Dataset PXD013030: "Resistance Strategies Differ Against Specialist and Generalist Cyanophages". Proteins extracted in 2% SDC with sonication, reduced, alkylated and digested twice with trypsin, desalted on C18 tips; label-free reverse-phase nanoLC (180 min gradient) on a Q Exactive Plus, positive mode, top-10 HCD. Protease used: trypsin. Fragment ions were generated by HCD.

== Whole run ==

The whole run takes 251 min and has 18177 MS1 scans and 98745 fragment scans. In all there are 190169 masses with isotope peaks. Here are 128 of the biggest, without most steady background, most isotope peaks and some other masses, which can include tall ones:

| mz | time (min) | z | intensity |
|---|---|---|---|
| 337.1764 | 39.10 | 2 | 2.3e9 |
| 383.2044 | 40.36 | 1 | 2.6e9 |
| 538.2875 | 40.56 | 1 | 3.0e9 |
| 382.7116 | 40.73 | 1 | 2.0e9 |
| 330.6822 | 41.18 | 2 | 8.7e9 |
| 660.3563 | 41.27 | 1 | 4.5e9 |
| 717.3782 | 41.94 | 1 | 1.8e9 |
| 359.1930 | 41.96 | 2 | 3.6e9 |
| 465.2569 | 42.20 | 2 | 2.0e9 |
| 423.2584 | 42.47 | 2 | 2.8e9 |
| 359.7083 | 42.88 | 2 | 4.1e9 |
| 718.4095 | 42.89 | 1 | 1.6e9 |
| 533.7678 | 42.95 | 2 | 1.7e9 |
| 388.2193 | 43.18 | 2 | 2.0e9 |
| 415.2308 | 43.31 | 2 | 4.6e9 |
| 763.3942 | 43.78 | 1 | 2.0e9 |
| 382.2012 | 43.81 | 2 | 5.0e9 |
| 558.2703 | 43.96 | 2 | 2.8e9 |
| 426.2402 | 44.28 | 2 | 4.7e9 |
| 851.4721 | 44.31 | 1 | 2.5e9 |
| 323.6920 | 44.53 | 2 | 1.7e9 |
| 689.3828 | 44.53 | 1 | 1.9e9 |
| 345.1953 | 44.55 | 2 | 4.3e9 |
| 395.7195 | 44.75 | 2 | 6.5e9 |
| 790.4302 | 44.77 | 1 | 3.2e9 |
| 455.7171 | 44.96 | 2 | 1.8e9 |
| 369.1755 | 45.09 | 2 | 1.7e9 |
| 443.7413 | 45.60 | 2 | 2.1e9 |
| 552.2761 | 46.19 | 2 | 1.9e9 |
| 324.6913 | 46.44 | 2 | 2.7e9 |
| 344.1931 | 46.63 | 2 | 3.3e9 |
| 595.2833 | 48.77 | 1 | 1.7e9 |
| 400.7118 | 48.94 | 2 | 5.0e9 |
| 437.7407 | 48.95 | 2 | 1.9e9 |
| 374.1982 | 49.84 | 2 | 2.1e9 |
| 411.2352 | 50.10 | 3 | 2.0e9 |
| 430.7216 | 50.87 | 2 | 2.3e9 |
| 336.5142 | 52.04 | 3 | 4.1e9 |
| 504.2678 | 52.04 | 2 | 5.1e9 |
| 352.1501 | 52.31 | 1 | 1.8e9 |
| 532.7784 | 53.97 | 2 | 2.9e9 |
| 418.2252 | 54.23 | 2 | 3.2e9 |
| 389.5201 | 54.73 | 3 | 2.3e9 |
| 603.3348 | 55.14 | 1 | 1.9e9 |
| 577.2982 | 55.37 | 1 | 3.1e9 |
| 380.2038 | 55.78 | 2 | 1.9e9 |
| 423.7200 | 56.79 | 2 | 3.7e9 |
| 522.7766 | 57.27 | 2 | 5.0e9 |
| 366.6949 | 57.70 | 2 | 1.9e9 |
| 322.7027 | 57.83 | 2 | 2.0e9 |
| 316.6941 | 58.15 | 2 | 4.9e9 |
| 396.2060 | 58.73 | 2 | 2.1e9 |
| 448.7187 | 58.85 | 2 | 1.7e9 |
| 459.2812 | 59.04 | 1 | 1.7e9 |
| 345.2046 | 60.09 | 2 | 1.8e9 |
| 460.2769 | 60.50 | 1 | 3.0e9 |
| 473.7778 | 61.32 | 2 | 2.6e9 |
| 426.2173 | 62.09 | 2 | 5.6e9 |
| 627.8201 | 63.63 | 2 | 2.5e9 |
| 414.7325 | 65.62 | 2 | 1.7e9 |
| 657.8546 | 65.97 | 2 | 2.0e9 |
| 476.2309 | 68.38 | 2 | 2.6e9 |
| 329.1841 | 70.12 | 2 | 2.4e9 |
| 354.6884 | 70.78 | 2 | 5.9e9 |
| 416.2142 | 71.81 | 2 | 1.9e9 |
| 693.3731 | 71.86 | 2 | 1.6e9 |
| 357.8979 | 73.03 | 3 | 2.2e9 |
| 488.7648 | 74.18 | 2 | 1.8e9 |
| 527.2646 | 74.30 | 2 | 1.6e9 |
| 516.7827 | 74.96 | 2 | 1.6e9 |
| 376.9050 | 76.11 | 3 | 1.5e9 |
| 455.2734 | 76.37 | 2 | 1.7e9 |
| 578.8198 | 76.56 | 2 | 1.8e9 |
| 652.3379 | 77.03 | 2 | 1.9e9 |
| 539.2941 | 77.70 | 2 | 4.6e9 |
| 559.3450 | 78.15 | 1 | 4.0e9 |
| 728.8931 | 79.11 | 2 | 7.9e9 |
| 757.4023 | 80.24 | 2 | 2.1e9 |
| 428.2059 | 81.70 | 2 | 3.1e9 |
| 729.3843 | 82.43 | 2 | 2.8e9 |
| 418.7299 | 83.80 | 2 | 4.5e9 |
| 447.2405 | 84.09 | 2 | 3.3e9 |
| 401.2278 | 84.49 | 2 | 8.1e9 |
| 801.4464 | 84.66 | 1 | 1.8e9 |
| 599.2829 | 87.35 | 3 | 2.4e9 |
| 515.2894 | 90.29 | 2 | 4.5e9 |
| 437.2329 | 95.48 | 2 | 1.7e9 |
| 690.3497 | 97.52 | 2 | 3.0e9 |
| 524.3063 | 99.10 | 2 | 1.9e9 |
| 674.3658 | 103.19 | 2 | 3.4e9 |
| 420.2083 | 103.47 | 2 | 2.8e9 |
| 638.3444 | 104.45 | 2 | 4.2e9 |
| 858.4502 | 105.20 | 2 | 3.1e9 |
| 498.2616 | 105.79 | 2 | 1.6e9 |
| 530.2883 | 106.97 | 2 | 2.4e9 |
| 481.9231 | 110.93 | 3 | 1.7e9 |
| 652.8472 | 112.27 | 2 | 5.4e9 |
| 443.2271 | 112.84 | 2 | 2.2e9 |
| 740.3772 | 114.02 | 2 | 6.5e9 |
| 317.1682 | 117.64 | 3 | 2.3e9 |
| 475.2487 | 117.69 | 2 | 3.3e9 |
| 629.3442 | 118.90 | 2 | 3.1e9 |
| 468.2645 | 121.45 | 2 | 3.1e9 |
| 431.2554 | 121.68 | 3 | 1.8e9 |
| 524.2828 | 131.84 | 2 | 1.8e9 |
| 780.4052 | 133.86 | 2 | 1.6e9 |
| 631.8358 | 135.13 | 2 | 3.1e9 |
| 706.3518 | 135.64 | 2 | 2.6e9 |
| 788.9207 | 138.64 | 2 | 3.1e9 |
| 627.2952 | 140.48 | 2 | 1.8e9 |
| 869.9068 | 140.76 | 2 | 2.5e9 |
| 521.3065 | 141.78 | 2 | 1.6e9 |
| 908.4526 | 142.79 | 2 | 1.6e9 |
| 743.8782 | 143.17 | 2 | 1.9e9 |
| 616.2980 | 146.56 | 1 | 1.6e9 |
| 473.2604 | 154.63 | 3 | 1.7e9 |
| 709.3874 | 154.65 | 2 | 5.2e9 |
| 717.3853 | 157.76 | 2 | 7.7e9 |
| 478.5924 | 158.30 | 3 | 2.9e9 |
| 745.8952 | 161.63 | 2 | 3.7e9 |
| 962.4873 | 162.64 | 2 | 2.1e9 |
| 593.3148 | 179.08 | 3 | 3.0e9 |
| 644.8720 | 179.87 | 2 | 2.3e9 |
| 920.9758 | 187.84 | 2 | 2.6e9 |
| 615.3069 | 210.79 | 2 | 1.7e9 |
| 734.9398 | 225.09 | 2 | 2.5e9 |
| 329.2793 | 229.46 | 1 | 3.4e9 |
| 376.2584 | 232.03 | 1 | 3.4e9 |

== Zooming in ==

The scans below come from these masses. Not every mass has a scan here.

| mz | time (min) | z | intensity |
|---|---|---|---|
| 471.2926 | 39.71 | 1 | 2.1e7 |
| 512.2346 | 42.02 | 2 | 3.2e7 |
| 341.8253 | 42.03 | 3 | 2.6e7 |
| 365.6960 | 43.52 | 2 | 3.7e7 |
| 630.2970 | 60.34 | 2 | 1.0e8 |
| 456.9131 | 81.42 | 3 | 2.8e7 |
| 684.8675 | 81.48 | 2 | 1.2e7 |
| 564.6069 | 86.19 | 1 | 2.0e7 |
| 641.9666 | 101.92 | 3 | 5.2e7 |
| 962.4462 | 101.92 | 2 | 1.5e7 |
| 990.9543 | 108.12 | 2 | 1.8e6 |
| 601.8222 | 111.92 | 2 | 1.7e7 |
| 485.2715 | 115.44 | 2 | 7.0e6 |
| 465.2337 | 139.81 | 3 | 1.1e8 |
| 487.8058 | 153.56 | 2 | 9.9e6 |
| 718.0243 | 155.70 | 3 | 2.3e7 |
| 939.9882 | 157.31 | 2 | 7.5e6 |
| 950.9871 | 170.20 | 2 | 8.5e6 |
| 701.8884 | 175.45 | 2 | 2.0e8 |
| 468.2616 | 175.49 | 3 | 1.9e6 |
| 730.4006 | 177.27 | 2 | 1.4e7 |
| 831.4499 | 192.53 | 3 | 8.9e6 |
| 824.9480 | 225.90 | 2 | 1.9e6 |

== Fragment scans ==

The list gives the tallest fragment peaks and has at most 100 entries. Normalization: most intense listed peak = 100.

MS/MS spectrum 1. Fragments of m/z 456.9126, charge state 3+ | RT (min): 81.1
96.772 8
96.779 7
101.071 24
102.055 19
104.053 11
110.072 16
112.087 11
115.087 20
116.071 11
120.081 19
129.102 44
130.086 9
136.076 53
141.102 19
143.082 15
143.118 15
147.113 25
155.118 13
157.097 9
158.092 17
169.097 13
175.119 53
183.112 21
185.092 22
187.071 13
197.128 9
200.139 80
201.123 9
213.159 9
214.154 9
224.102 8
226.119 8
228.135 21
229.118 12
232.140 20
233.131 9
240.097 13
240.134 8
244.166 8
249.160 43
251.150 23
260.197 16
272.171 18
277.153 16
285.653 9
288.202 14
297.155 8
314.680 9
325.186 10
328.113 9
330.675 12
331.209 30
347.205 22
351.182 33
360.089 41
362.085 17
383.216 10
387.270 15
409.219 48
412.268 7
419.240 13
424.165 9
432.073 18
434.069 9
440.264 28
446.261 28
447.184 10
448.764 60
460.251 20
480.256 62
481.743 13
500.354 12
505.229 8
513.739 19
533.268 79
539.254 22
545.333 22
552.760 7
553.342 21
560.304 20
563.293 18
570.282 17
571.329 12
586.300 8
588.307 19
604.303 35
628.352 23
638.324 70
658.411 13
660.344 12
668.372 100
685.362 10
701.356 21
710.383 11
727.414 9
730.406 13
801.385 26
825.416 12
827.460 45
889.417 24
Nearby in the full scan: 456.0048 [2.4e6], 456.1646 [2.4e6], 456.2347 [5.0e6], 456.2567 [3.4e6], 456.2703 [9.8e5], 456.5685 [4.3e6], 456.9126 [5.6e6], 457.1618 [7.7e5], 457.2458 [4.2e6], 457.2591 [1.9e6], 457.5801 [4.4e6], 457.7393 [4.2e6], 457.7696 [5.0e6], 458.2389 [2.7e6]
Peptide call: RPSVLDPAGEATR, probability 99%
Labelled peaks:
102.06: imm(E)
112.09: imm(R-17)
158.09: y1-17
175.12: y1
226.12: internal PAG
347.21: y3
351.18: y7(2+)
383.22: b7(2+)
412.27: a4
440.26: b4
533.27: y5
553.34: b5
586.30: y6-18
604.30: y6
668.37: b6
701.36: y7

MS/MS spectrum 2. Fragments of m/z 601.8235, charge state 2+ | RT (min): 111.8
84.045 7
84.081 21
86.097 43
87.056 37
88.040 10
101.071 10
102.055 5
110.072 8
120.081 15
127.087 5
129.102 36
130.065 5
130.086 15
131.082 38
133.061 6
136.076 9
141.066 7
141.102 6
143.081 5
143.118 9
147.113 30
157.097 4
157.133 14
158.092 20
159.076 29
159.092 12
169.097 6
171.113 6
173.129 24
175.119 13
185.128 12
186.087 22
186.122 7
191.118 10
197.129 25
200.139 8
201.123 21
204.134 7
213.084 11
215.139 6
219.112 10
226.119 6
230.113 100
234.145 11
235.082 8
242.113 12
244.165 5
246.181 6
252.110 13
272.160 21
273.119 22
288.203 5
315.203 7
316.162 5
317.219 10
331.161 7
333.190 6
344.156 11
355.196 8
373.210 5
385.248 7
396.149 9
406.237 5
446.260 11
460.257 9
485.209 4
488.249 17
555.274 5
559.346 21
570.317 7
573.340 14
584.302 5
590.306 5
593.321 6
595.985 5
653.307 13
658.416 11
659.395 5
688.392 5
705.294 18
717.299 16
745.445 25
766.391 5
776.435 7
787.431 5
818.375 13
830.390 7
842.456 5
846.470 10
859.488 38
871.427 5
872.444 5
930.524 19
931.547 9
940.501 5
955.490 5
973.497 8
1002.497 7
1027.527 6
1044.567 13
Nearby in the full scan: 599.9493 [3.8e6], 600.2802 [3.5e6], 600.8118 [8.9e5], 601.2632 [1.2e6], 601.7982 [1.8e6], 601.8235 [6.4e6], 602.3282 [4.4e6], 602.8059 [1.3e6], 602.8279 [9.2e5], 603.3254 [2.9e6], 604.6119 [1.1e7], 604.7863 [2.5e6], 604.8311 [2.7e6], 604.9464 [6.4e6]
Peptide call: SANANSVLEAVK, probability 99%
Labelled peaks:
84.05: imm(E-18)
84.08: imm(K-17)
86.10: imm(L/I)
87.06: imm(N)
102.06: imm(E)
129.10: y1-18
130.09: y1-17
131.08: a2
141.07: b2-18
147.11: y1
159.08: b2
246.18: y2
273.12: b3
316.16: a4
317.22: y3
344.16: b4
446.26: y4
559.35: y5
658.42: y6
745.45: y7
842.46: y8-17
859.49: y8
930.52: y9
1044.57: y10

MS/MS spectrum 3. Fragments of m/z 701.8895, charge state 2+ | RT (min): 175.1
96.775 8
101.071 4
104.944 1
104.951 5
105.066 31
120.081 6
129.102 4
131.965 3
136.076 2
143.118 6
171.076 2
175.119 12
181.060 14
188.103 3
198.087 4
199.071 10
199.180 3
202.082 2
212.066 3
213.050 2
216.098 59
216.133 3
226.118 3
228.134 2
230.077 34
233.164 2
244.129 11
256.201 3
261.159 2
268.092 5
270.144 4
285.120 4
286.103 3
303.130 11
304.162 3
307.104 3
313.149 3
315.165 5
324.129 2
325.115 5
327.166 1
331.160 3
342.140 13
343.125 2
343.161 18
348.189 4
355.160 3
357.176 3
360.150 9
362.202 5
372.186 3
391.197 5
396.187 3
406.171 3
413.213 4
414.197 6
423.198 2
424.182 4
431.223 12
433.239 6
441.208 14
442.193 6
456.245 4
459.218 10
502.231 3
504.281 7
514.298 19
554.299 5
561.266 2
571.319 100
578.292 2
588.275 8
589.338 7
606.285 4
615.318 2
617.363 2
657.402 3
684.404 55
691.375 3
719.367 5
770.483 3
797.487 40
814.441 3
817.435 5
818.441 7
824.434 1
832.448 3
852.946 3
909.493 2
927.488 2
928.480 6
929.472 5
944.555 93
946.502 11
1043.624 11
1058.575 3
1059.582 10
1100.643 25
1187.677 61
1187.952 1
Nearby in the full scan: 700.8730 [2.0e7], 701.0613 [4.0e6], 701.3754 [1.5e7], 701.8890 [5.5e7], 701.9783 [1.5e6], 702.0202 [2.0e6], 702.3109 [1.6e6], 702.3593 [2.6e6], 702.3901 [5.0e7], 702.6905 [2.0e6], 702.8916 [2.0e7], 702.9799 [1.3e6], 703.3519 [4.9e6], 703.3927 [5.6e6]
Peptide call: SQSGVFLIGPLER, probability 99%
Labelled peaks:
101.07: imm(Q)
120.08: imm(F)
175.12: y1
188.10: a2
198.09: b2-18
199.07: b2-17
216.10: b2
226.12: internal SGV-18
233.16: internal FL-28
244.13: internal SGV
261.16: internal FL
285.12: b3-18
286.10: b3-17
303.13: b3
304.16: y2
342.14: b4-18
343.13: b4-17
360.15: b4
372.19: internal QSGV
391.20: internal SGVF
431.22: a5
441.21: b5-18
442.19: b5-17
459.22: b5
514.30: y4
571.32: y5
578.29: a6
588.28: b6-18
606.29: b6
684.40: y6
691.38: a7
719.37: b7
797.49: y7
814.44: b8-18
832.45: b8
944.56: y8
1043.62: y9
1100.64: y10
1187.68: y11

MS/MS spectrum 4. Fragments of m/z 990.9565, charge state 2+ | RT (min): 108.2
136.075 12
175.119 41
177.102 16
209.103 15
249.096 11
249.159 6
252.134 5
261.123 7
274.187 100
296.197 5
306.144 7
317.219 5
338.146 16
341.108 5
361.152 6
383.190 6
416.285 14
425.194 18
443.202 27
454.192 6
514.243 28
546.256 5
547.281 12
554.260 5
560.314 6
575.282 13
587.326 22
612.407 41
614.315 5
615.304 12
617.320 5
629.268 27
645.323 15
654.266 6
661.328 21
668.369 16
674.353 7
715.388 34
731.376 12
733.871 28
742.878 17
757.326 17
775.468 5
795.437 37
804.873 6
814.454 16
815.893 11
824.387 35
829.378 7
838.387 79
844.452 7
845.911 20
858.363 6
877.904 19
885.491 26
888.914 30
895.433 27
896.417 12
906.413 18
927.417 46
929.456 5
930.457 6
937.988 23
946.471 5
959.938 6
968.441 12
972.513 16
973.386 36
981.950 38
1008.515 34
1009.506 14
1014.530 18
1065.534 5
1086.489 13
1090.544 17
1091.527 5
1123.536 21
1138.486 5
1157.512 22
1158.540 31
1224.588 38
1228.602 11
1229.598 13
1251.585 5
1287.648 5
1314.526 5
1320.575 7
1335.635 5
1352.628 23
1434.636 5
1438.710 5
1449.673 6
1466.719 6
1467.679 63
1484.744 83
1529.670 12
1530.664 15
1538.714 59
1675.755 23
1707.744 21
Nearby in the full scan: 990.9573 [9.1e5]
Peptide call: [Carbamidomethyl]-FTHADQTDLAYNTGDVR, probability 65%; alternatively another sequence or form, probability 35%
Labelled peaks:
136.08: imm(Y)
175.12: y1
177.10: a1
209.10: internal HA
274.19: y2
306.14: b2
425.19: b3-18
443.20: b3
514.24: b4
547.28: y5
629.27: b5
661.33: y6
757.33: b6
824.39: y7
829.38: y15-18(2+)
838.39: y15(2+)
858.36: b7
888.91: y16(2+)
895.43: y8
973.39: b8
981.95: prec-18(2+)
1008.52: y9
1086.49: b9
1123.54: y10
1157.51: b10
1224.59: y11
1320.58: b11
1335.64: y12-17
1352.63: y12
1434.64: b12
1449.67: y13-18
1467.68: y13
1538.71: y14
1675.76: y15
1707.74: b15

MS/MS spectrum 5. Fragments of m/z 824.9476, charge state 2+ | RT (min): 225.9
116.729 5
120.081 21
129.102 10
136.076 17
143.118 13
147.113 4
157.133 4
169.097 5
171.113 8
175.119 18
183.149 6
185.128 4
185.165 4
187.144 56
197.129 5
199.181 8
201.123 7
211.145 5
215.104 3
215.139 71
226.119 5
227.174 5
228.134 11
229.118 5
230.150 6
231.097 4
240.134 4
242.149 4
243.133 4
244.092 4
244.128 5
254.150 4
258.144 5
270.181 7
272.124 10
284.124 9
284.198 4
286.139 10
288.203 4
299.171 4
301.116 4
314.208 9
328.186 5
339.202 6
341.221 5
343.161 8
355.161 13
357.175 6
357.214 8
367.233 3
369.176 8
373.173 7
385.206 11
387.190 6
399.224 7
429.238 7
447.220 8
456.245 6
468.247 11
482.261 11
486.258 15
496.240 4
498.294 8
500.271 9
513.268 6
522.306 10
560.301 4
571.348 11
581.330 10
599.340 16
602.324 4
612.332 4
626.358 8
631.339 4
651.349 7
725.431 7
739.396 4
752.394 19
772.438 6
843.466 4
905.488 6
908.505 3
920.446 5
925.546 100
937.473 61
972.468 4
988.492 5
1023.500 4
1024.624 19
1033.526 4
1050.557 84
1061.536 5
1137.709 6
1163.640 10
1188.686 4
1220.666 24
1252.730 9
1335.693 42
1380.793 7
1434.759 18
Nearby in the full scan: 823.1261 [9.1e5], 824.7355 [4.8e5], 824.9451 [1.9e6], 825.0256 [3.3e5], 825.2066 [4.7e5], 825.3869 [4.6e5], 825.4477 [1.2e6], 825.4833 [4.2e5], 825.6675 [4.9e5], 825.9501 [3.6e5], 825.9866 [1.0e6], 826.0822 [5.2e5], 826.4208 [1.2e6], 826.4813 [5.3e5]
Peptide call: TLVDGIINATESFLR, probability 99%
Labelled peaks:
120.08: imm(F)
143.12: internal GI-28
171.11: internal GI
175.12: y1
187.14: a2
197.13: b2-18
199.18: internal II-28
215.10: internal VD
215.14: b2
227.17: internal II
228.13: internal IN
231.10: internal TE
272.12: internal VDG
284.20: internal GII
286.14: internal DGI
288.20: y2
299.17: internal INA
314.21: b3
328.19: internal LVD
341.22: internal IIN
385.21: internal LVDG
399.22: internal DGII
429.24: b4
468.25: b5-18
486.26: b5
522.31: y4
571.35: a6
581.33: b6-18
599.34: b6
602.32: y11-17(2+)
651.35: y5
752.39: y6
920.45: y8-17
937.47: y8
1033.53: y9-17
1050.56: y9
1163.64: y10
1220.67: y11
1335.69: y12
1434.76: y13

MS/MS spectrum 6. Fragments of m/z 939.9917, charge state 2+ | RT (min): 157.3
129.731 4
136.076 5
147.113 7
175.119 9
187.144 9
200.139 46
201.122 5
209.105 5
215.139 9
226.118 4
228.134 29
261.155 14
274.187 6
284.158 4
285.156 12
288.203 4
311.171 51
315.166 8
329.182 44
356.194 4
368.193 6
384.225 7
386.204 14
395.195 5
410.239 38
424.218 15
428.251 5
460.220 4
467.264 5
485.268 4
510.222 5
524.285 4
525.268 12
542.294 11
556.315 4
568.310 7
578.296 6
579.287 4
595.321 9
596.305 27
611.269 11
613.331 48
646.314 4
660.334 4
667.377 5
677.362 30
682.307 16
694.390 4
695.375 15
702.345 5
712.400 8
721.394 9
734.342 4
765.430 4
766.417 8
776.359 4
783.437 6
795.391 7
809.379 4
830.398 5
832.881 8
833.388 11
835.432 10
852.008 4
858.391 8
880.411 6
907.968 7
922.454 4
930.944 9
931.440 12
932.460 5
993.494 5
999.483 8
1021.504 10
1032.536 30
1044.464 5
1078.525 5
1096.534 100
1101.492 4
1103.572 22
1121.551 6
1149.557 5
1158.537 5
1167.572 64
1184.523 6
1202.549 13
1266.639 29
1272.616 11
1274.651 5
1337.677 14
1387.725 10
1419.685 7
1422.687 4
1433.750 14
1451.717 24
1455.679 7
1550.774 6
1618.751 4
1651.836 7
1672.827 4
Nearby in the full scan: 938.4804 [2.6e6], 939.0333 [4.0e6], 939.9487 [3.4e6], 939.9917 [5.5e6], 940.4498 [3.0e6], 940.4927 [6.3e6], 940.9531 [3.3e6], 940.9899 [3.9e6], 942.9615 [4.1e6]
Peptide call: not identified

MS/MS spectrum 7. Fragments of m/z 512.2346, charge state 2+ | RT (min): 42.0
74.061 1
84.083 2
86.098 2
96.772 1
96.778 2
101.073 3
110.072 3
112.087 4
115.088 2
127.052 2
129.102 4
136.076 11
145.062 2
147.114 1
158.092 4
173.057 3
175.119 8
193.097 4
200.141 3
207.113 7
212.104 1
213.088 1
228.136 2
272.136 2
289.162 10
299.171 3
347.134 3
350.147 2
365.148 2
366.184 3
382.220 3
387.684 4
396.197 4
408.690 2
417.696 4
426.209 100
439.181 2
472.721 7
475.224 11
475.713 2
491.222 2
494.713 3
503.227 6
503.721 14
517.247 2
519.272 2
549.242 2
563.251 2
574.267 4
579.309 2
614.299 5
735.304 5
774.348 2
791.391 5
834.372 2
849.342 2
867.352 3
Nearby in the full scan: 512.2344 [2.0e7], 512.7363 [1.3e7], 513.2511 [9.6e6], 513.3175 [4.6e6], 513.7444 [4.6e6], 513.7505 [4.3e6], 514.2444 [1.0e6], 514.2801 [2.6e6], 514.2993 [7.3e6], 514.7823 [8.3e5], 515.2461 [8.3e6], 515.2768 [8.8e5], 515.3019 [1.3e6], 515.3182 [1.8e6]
Peptide call: GDGYRGEGGR, probability 90%
Labelled peaks:
112.09: imm(R-17)
136.08: imm(Y)
145.06: a2
158.09: y1-17
173.06: b2
175.12: y1
272.14: y3-17
289.16: y3
417.70: y8-17(2+)
426.21: y8(2+)
475.22: y5
503.23: prec-18(2+)
503.72: prec-17(2+)
549.24: b5
614.30: y6-17
735.30: b7
849.34: b9

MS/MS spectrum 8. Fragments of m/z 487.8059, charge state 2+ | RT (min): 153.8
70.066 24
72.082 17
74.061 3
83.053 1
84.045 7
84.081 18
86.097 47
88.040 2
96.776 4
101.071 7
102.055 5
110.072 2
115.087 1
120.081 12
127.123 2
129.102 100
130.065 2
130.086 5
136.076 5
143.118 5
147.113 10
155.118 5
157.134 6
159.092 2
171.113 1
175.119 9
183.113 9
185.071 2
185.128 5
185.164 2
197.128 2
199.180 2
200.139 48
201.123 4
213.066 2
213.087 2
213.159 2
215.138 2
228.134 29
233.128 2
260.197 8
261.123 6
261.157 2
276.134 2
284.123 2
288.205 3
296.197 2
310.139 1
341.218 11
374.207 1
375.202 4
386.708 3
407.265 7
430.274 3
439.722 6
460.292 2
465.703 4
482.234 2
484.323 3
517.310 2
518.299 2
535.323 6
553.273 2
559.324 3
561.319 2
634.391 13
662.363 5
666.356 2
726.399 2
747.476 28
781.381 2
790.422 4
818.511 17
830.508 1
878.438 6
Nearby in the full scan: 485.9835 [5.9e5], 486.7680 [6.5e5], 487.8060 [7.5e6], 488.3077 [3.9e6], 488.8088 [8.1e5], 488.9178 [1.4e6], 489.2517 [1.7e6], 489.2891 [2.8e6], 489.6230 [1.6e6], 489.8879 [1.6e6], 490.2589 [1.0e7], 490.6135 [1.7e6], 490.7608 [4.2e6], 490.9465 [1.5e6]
Peptide call: [Carbamidomethyl]-VAIVQFIK, probability 85%; alternatively another sequence or form, probability 15%
Labelled peaks:
72.08: imm(V)
84.05: imm(Q-17)
84.08: imm(K-17)
86.10: imm(L/I)
101.07: imm(Q)
120.08: imm(F)
129.10: a1
130.09: y1-17
147.11: y1
157.13: internal AI-28
185.13: internal AI
185.16: internal IV-28
200.14: a2
213.16: internal IV
228.13: b2
260.20: y2
261.16: internal FI
276.13: internal QF
341.22: b3
375.20: internal VQF
407.27: y3
517.31: y4-18
518.30: y4-17
535.32: y4
634.39: y5
747.48: y6
818.51: y7

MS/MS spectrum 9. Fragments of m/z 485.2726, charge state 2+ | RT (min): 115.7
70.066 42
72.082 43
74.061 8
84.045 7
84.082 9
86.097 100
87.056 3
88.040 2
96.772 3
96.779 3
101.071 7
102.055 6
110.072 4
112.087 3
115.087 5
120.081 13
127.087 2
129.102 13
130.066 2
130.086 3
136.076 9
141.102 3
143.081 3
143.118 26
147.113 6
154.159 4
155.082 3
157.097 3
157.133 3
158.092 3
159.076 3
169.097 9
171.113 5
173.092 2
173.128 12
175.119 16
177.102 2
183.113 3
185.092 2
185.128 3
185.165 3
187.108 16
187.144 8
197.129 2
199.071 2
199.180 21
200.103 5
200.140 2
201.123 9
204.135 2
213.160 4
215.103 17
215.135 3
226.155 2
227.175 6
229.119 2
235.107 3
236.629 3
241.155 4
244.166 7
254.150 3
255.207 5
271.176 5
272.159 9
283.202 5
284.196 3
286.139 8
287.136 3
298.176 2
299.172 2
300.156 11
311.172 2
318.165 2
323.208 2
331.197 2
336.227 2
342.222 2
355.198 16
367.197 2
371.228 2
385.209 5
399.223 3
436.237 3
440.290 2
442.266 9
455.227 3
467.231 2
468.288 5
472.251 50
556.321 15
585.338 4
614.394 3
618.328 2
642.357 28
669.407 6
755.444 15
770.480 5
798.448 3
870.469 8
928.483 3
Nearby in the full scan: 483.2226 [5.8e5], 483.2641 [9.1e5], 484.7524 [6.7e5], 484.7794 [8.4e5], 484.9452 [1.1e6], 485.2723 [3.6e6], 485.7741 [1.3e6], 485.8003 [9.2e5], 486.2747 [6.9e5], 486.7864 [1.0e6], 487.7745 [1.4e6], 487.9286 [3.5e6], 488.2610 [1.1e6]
Peptide call: VDLGLPAER, probability 99%
Labelled peaks:
70.07: imm(P)
72.08: imm(V)
84.05: imm(E-18)
86.10: imm(L/I)
88.04: imm(D)
102.06: imm(E)
112.09: imm(R-17)
141.10: internal PA-28
143.12: internal LG-28
158.09: y1-17
169.10: internal PA
171.11: internal LG
175.12: y1
187.11: a2
201.12: internal DL-28
215.10: b2
229.12: internal DL
236.63: y4(2+)
284.20: internal LGL
286.14: internal DLG
287.14: y2-17
367.20: b4-18
385.21: b4
399.22: internal DLGL
455.23: y4-17
472.25: y4
585.34: y5
642.36: y6
755.44: y7
870.47: y8

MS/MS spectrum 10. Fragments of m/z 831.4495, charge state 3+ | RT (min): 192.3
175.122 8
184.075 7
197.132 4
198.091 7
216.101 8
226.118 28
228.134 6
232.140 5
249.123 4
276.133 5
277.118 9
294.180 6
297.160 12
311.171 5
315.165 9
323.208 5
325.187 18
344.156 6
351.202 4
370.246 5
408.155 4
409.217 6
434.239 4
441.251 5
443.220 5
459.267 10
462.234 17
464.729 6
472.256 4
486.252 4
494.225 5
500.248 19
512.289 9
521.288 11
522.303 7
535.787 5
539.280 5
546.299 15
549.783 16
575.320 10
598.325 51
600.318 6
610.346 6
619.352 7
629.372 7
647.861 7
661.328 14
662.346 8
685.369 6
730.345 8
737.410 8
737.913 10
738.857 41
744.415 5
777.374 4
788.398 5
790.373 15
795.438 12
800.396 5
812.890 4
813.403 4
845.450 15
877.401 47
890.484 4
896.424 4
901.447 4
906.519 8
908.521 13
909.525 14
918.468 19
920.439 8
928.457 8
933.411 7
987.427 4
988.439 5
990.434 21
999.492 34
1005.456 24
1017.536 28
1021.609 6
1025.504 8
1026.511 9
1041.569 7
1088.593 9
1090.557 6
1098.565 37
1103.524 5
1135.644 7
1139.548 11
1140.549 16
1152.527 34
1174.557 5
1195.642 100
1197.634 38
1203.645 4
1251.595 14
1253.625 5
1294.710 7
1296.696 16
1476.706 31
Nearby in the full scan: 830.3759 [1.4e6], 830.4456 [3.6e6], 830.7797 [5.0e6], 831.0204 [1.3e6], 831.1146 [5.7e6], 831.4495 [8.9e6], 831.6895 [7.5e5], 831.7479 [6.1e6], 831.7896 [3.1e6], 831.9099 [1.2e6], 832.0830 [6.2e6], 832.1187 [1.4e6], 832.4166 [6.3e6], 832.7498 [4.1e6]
Peptide call: SHLALYDQAVVVPGPVTDAVAAAAR with an M+1 precursor, probability 99%
Labelled peaks:
175.12: y1
351.20: internal VPGP
409.22: b4
459.27: y5
464.73: b8(2+)
500.25: b9(2+)
512.29: y11-18(2+)
521.29: y11(2+)
522.30: b5
549.78: b10(2+)
598.33: y13(2+)
629.37: y7
647.86: y14(2+)
685.37: b6
800.40: b7
845.45: y9
928.46: b8
999.49: b9
1041.57: y11
1098.57: b10
1195.64: y13
1197.63: b11
1294.71: y14
1296.70: b12

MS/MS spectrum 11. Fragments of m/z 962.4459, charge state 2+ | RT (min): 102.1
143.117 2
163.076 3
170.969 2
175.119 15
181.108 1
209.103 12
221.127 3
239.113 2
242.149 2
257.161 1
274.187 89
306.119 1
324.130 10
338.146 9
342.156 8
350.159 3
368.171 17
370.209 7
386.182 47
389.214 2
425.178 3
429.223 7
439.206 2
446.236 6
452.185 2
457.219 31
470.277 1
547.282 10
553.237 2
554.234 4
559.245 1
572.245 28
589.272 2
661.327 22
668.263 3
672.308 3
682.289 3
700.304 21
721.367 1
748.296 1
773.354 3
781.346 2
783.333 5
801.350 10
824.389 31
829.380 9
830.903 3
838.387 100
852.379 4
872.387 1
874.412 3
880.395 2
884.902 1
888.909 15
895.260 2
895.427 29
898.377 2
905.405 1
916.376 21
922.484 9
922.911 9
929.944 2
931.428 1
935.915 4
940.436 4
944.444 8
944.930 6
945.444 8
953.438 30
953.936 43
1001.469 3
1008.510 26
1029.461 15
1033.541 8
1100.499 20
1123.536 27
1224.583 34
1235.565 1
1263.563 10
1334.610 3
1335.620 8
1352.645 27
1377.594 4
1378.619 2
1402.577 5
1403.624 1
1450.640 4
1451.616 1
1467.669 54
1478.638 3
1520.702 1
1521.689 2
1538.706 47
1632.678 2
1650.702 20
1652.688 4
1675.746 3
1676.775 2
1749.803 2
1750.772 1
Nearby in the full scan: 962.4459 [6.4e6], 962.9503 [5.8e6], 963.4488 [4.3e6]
Peptide call: FTHADQTDLAYNTGDVR, probability 99%
Labelled peaks:
175.12: y1
181.11: internal HA-28
209.10: internal HA
221.13: a2
239.11: internal TH
257.16: y2-17
274.19: y2
324.13: internal HAD
368.17: b3-18
386.18: b3
389.21: y3
425.18: internal THAD
429.22: a4
439.21: b4-18
446.24: y4
452.19: internal HADQ
457.22: b4
547.28: y5
554.23: b5-18
572.25: b5
661.33: y6
672.31: a6
682.29: b6-18
700.30: b6
773.35: a7
783.33: b7-18
801.35: b7
824.39: y7
829.38: y15-18(2+)
838.39: y15(2+)
880.40: y16-17(2+)
888.91: y16(2+)
895.43: y8
916.38: b8
953.44: prec-18(2+)
953.94: prec-17(2+)
1001.47: a9
1008.51: y9
1029.46: b9
1100.50: b10
1123.54: y10
1224.58: y11
1235.57: a11
1263.56: b11
1335.62: y12-17
1352.65: y12
1377.59: b12
1450.64: y13-17
1467.67: y13
1520.70: y14-18
1521.69: y14-17
1538.71: y14
1632.68: b15-18
1650.70: b15

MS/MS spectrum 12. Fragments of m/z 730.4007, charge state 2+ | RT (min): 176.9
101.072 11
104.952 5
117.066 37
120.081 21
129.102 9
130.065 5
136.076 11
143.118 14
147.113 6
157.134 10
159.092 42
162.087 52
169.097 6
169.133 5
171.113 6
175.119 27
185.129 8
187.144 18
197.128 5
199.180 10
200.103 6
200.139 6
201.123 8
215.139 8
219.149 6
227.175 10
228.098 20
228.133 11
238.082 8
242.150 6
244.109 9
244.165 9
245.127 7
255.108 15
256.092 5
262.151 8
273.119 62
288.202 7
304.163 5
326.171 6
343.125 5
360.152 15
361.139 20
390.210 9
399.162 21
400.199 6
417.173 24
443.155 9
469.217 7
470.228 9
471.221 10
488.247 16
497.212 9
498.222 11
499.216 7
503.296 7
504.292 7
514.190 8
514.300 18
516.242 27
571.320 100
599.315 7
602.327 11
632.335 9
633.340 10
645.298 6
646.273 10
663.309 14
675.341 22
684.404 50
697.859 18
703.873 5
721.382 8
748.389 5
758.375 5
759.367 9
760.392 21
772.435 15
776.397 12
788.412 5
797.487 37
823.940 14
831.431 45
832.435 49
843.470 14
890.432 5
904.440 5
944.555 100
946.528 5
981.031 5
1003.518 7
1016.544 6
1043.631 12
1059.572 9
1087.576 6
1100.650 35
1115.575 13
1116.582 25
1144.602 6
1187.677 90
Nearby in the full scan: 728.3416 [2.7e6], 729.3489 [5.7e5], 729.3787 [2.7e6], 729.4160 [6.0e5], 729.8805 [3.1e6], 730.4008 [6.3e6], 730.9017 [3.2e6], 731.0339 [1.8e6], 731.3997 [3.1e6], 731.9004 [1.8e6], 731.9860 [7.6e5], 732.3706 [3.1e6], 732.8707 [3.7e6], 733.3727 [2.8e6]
Peptide call: [Carbamidomethyl]-SQSGVFLIGPLER, probability 45%; alternatively another sequence or form, probability 55%
Labelled peaks:
101.07: imm(Q)
117.07: a1
120.08: imm(F)
143.12: internal IG-28
171.11: internal IG
175.12: y1
199.18: internal LI-28
227.18: internal LI
245.13: a2
255.11: b2-18
256.09: b2-17
273.12: b2
304.16: y2
343.13: b3-17
360.15: b3
399.16: b4-18
417.17: b4
488.25: a5
499.22: b5-17
514.30: y4
516.24: b5
571.32: y5
645.30: b6-18
663.31: b6
684.40: y6
759.37: b7-17
776.40: b7
797.49: y7
944.56: y8
1043.63: y9
1100.65: y10
1187.68: y11

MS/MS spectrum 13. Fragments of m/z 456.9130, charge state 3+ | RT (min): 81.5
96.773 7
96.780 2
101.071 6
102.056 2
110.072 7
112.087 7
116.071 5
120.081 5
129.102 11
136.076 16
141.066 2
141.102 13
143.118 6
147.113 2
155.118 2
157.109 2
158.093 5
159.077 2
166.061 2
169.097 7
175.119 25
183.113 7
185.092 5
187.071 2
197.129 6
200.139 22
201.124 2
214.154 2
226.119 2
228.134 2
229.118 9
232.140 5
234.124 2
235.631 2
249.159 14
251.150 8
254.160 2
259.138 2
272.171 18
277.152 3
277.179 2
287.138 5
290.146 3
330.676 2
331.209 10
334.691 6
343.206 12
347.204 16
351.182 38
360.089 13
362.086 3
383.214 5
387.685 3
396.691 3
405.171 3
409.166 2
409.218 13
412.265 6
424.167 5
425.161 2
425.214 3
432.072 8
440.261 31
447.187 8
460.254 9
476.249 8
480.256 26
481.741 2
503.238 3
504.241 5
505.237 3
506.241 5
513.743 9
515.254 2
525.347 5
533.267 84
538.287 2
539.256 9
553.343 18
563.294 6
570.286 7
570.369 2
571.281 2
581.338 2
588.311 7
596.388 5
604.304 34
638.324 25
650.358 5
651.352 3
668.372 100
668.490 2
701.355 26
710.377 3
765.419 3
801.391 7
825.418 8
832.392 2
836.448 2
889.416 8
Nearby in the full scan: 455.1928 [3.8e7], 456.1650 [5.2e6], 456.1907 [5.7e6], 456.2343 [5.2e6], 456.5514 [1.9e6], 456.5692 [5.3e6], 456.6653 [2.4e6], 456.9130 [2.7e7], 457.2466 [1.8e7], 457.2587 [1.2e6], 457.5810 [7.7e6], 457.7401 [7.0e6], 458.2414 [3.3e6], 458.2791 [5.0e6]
Same precursor as scan 1 and at about the same time. Recurring here: scan 1's b6, b7(2+), y1, y3, y5, y6, y7 and y7(2+).
Peptide call: RPSVLDPAGEATR, probability 99%
Labelled peaks:
102.06: imm(E)
112.09: imm(R-17)
141.10: internal PA-28
157.11: y1-18
158.09: y1-17
159.08: internal GE-28
169.10: internal PA
175.12: y1
185.09: internal PS
187.07: internal GE
201.12: internal LD-28
226.12: internal PAG
229.12: internal LD
254.16: b2
259.14: y2-17
277.18: b5(2+)
334.69: b6(2+)
347.20: y3
351.18: y7(2+)
383.21: b7(2+)
412.27: a4
440.26: b4
476.25: y4
515.25: y5-18
525.35: a5
533.27: y5
538.29: b11-18(2+)
553.34: b5
604.30: y6
650.36: b6-18
651.35: b6-17
668.37: b6
701.36: y7
765.42: b7
836.45: b8

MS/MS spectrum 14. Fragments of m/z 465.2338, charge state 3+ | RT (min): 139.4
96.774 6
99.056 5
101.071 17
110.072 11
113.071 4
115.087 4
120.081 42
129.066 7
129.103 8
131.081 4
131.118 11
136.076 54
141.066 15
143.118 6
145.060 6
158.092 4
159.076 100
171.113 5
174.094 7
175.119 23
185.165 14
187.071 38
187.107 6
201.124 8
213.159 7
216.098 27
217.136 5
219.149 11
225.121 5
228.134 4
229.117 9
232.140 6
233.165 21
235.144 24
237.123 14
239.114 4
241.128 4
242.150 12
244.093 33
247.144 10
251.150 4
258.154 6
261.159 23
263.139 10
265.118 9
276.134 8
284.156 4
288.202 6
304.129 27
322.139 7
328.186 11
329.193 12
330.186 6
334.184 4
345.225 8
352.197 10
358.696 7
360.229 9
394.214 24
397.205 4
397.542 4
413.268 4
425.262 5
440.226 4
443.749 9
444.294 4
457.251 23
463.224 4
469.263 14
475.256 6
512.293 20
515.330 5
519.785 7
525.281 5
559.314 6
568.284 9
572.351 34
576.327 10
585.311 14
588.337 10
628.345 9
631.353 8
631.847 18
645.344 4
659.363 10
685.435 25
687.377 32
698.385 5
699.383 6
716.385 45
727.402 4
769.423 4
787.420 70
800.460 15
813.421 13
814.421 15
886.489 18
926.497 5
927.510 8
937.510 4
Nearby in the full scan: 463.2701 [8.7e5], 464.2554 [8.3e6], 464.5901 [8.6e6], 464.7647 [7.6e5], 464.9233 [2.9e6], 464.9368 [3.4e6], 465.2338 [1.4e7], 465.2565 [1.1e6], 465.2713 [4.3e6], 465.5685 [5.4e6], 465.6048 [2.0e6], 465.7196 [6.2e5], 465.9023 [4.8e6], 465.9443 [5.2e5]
Peptide call: DAGTYVAGFSHLR, probability 99%
Labelled peaks:
101.07: internal AG-28
110.07: imm(H)
120.08: imm(F)
129.07: internal AG
136.08: imm(Y)
143.12: internal VA-28
158.09: y1-17
159.08: a2
171.11: internal VA
175.12: y1
187.07: b2
216.10: a3
228.13: internal VAG
235.14: internal YV-28
237.12: internal TY-28
244.09: b3
251.15: internal HL
263.14: internal YV
265.12: internal TY
276.13: internal AGF
288.20: y2
304.13: internal GTY-18
322.14: internal GTY
330.19: y5(2+)
358.70: y6(2+)
394.21: y7(2+)
425.26: y3
443.75: y8(2+)
512.29: y4
525.28: y9(2+)
659.36: y5
716.39: y6
787.42: y7
886.49: y8

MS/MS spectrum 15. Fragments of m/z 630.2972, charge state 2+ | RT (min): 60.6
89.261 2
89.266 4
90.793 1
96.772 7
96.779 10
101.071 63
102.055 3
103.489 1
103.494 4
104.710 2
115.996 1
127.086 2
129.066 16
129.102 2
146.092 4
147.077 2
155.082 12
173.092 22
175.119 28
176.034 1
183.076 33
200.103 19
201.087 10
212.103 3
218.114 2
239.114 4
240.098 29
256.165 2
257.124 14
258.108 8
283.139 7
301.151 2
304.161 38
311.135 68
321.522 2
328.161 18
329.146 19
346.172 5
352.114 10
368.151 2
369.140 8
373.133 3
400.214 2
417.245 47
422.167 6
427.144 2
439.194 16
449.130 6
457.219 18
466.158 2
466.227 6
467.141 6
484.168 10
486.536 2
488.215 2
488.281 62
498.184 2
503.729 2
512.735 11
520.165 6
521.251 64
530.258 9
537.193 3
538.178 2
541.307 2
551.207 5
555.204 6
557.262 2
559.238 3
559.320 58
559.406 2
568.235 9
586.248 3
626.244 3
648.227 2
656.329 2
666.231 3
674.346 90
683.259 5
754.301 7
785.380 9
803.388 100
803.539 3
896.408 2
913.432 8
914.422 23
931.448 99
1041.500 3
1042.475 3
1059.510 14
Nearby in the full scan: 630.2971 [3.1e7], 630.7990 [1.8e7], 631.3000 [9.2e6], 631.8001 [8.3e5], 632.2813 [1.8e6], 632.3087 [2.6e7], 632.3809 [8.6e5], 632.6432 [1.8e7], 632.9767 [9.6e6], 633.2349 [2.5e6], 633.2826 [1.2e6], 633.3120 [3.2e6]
Peptide call: EAQQEDAALER, probability 99%
Labelled peaks:
101.07: imm(Q)
102.06: a1
173.09: a2
175.12: y1
183.08: b2-18
200.10: internal AQ
201.09: b2
240.10: internal QE-18
256.17: internal AAL
257.12: internal QQ
258.11: internal QE
301.15: a3
304.16: y2
311.14: b3-18
328.16: internal AQQ
329.15: b3
373.13: internal QED
417.25: y3
439.19: b4-18
457.22: y8-18(2+)
466.23: y8(2+)
488.28: y4
521.25: y9-18(2+)
530.26: y9(2+)
541.31: y5-18
557.26: y10-17(2+)
559.32: y5
568.24: b5-18
586.25: b5
674.35: y6
683.26: b6-18
754.30: b7-18
785.38: y7-18
803.39: y7
913.43: y8-18
914.42: y8-17
931.45: y8
1041.50: y9-18
1042.48: y9-17
1059.51: y9

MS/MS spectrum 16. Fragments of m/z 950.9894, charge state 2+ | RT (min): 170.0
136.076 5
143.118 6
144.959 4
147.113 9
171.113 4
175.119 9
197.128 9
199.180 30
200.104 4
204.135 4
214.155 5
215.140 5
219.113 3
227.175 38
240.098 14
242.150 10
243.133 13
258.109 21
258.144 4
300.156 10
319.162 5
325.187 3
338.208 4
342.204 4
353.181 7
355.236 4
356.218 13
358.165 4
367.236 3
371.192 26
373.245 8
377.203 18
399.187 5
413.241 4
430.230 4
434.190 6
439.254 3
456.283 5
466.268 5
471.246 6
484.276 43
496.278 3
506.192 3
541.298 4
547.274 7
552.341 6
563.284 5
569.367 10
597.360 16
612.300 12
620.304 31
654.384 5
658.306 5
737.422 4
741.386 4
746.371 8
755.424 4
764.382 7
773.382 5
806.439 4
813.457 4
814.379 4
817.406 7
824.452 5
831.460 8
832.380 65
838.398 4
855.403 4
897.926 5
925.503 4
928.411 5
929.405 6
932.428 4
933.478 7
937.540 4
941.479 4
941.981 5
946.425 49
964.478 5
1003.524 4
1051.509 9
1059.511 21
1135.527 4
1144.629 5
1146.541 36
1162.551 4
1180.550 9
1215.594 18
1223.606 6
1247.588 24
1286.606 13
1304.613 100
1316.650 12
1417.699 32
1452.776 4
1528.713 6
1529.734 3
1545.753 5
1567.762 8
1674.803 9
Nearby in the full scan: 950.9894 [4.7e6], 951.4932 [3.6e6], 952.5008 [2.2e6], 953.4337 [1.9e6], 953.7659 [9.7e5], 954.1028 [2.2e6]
Peptide call: ILEQLGTSINPDGWTEK, probability 99%
Labelled peaks:
143.12: internal LG-28
147.11: y1
171.11: internal LG
199.18: a2
214.16: internal QL-28
215.14: internal LE-28
227.18: b2
240.10: internal EQ-18
242.15: internal QL
243.13: internal LE
258.11: internal EQ
258.14: y2-18
325.19: internal INP
338.21: b3-18
353.18: internal LEQ-18
356.22: b3
371.19: internal LEQ
377.20: y3
456.28: a4
466.27: b4-18
484.28: b4
563.28: y4
569.37: a5
597.36: b5
620.30: y5
654.38: b6
737.42: b7-18
755.42: b7
764.38: y14-18(2+)
773.38: y14(2+)
814.38: y7-18
824.45: b8-18
832.38: y7
928.41: y8-18
929.41: y8-17
937.54: b9-18
941.98: prec-18(2+)
946.43: y8
1059.51: y9
1146.54: y10
1247.59: y11
1286.61: y12-18
1304.61: y12
1417.70: y13
1545.75: y14
1674.80: y15

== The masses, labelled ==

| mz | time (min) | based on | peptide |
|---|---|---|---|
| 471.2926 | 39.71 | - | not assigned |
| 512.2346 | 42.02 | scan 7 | GDGYRGEGGR |
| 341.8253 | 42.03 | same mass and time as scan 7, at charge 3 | GDGYRGEGGR |
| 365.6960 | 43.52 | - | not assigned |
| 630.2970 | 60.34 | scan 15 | EAQQEDAALER |
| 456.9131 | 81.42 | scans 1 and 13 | RPSVLDPAGEATR |
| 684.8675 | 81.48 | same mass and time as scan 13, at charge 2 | RPSVLDPAGEATR |
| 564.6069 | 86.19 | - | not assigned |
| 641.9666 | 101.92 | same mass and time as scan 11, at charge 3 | FTHADQTDLAYNTGDVR |
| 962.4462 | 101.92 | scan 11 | FTHADQTDLAYNTGDVR |
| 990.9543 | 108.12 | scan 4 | [Carbamidomethyl]-FTHADQTDLAYNTGDVR (uncertain) |
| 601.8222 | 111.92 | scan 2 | SANANSVLEAVK |
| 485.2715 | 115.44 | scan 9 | VDLGLPAER |
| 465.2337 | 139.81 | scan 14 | DAGTYVAGFSHLR |
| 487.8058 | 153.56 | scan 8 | [Carbamidomethyl]-VAIVQFIK |
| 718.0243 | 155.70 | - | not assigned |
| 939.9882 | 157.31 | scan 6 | not assigned |
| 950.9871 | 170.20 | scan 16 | ILEQLGTSINPDGWTEK |
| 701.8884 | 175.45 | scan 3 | SQSGVFLIGPLER |
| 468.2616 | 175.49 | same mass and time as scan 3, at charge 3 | SQSGVFLIGPLER |
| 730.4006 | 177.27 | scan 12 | [Carbamidomethyl]-SQSGVFLIGPLER (only a guess) |
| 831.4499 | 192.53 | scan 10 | SHLALYDQAVVVPGPVTDAVAAAAR with an M+1 precursor |
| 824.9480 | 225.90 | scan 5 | TLVDGIINATESFLR |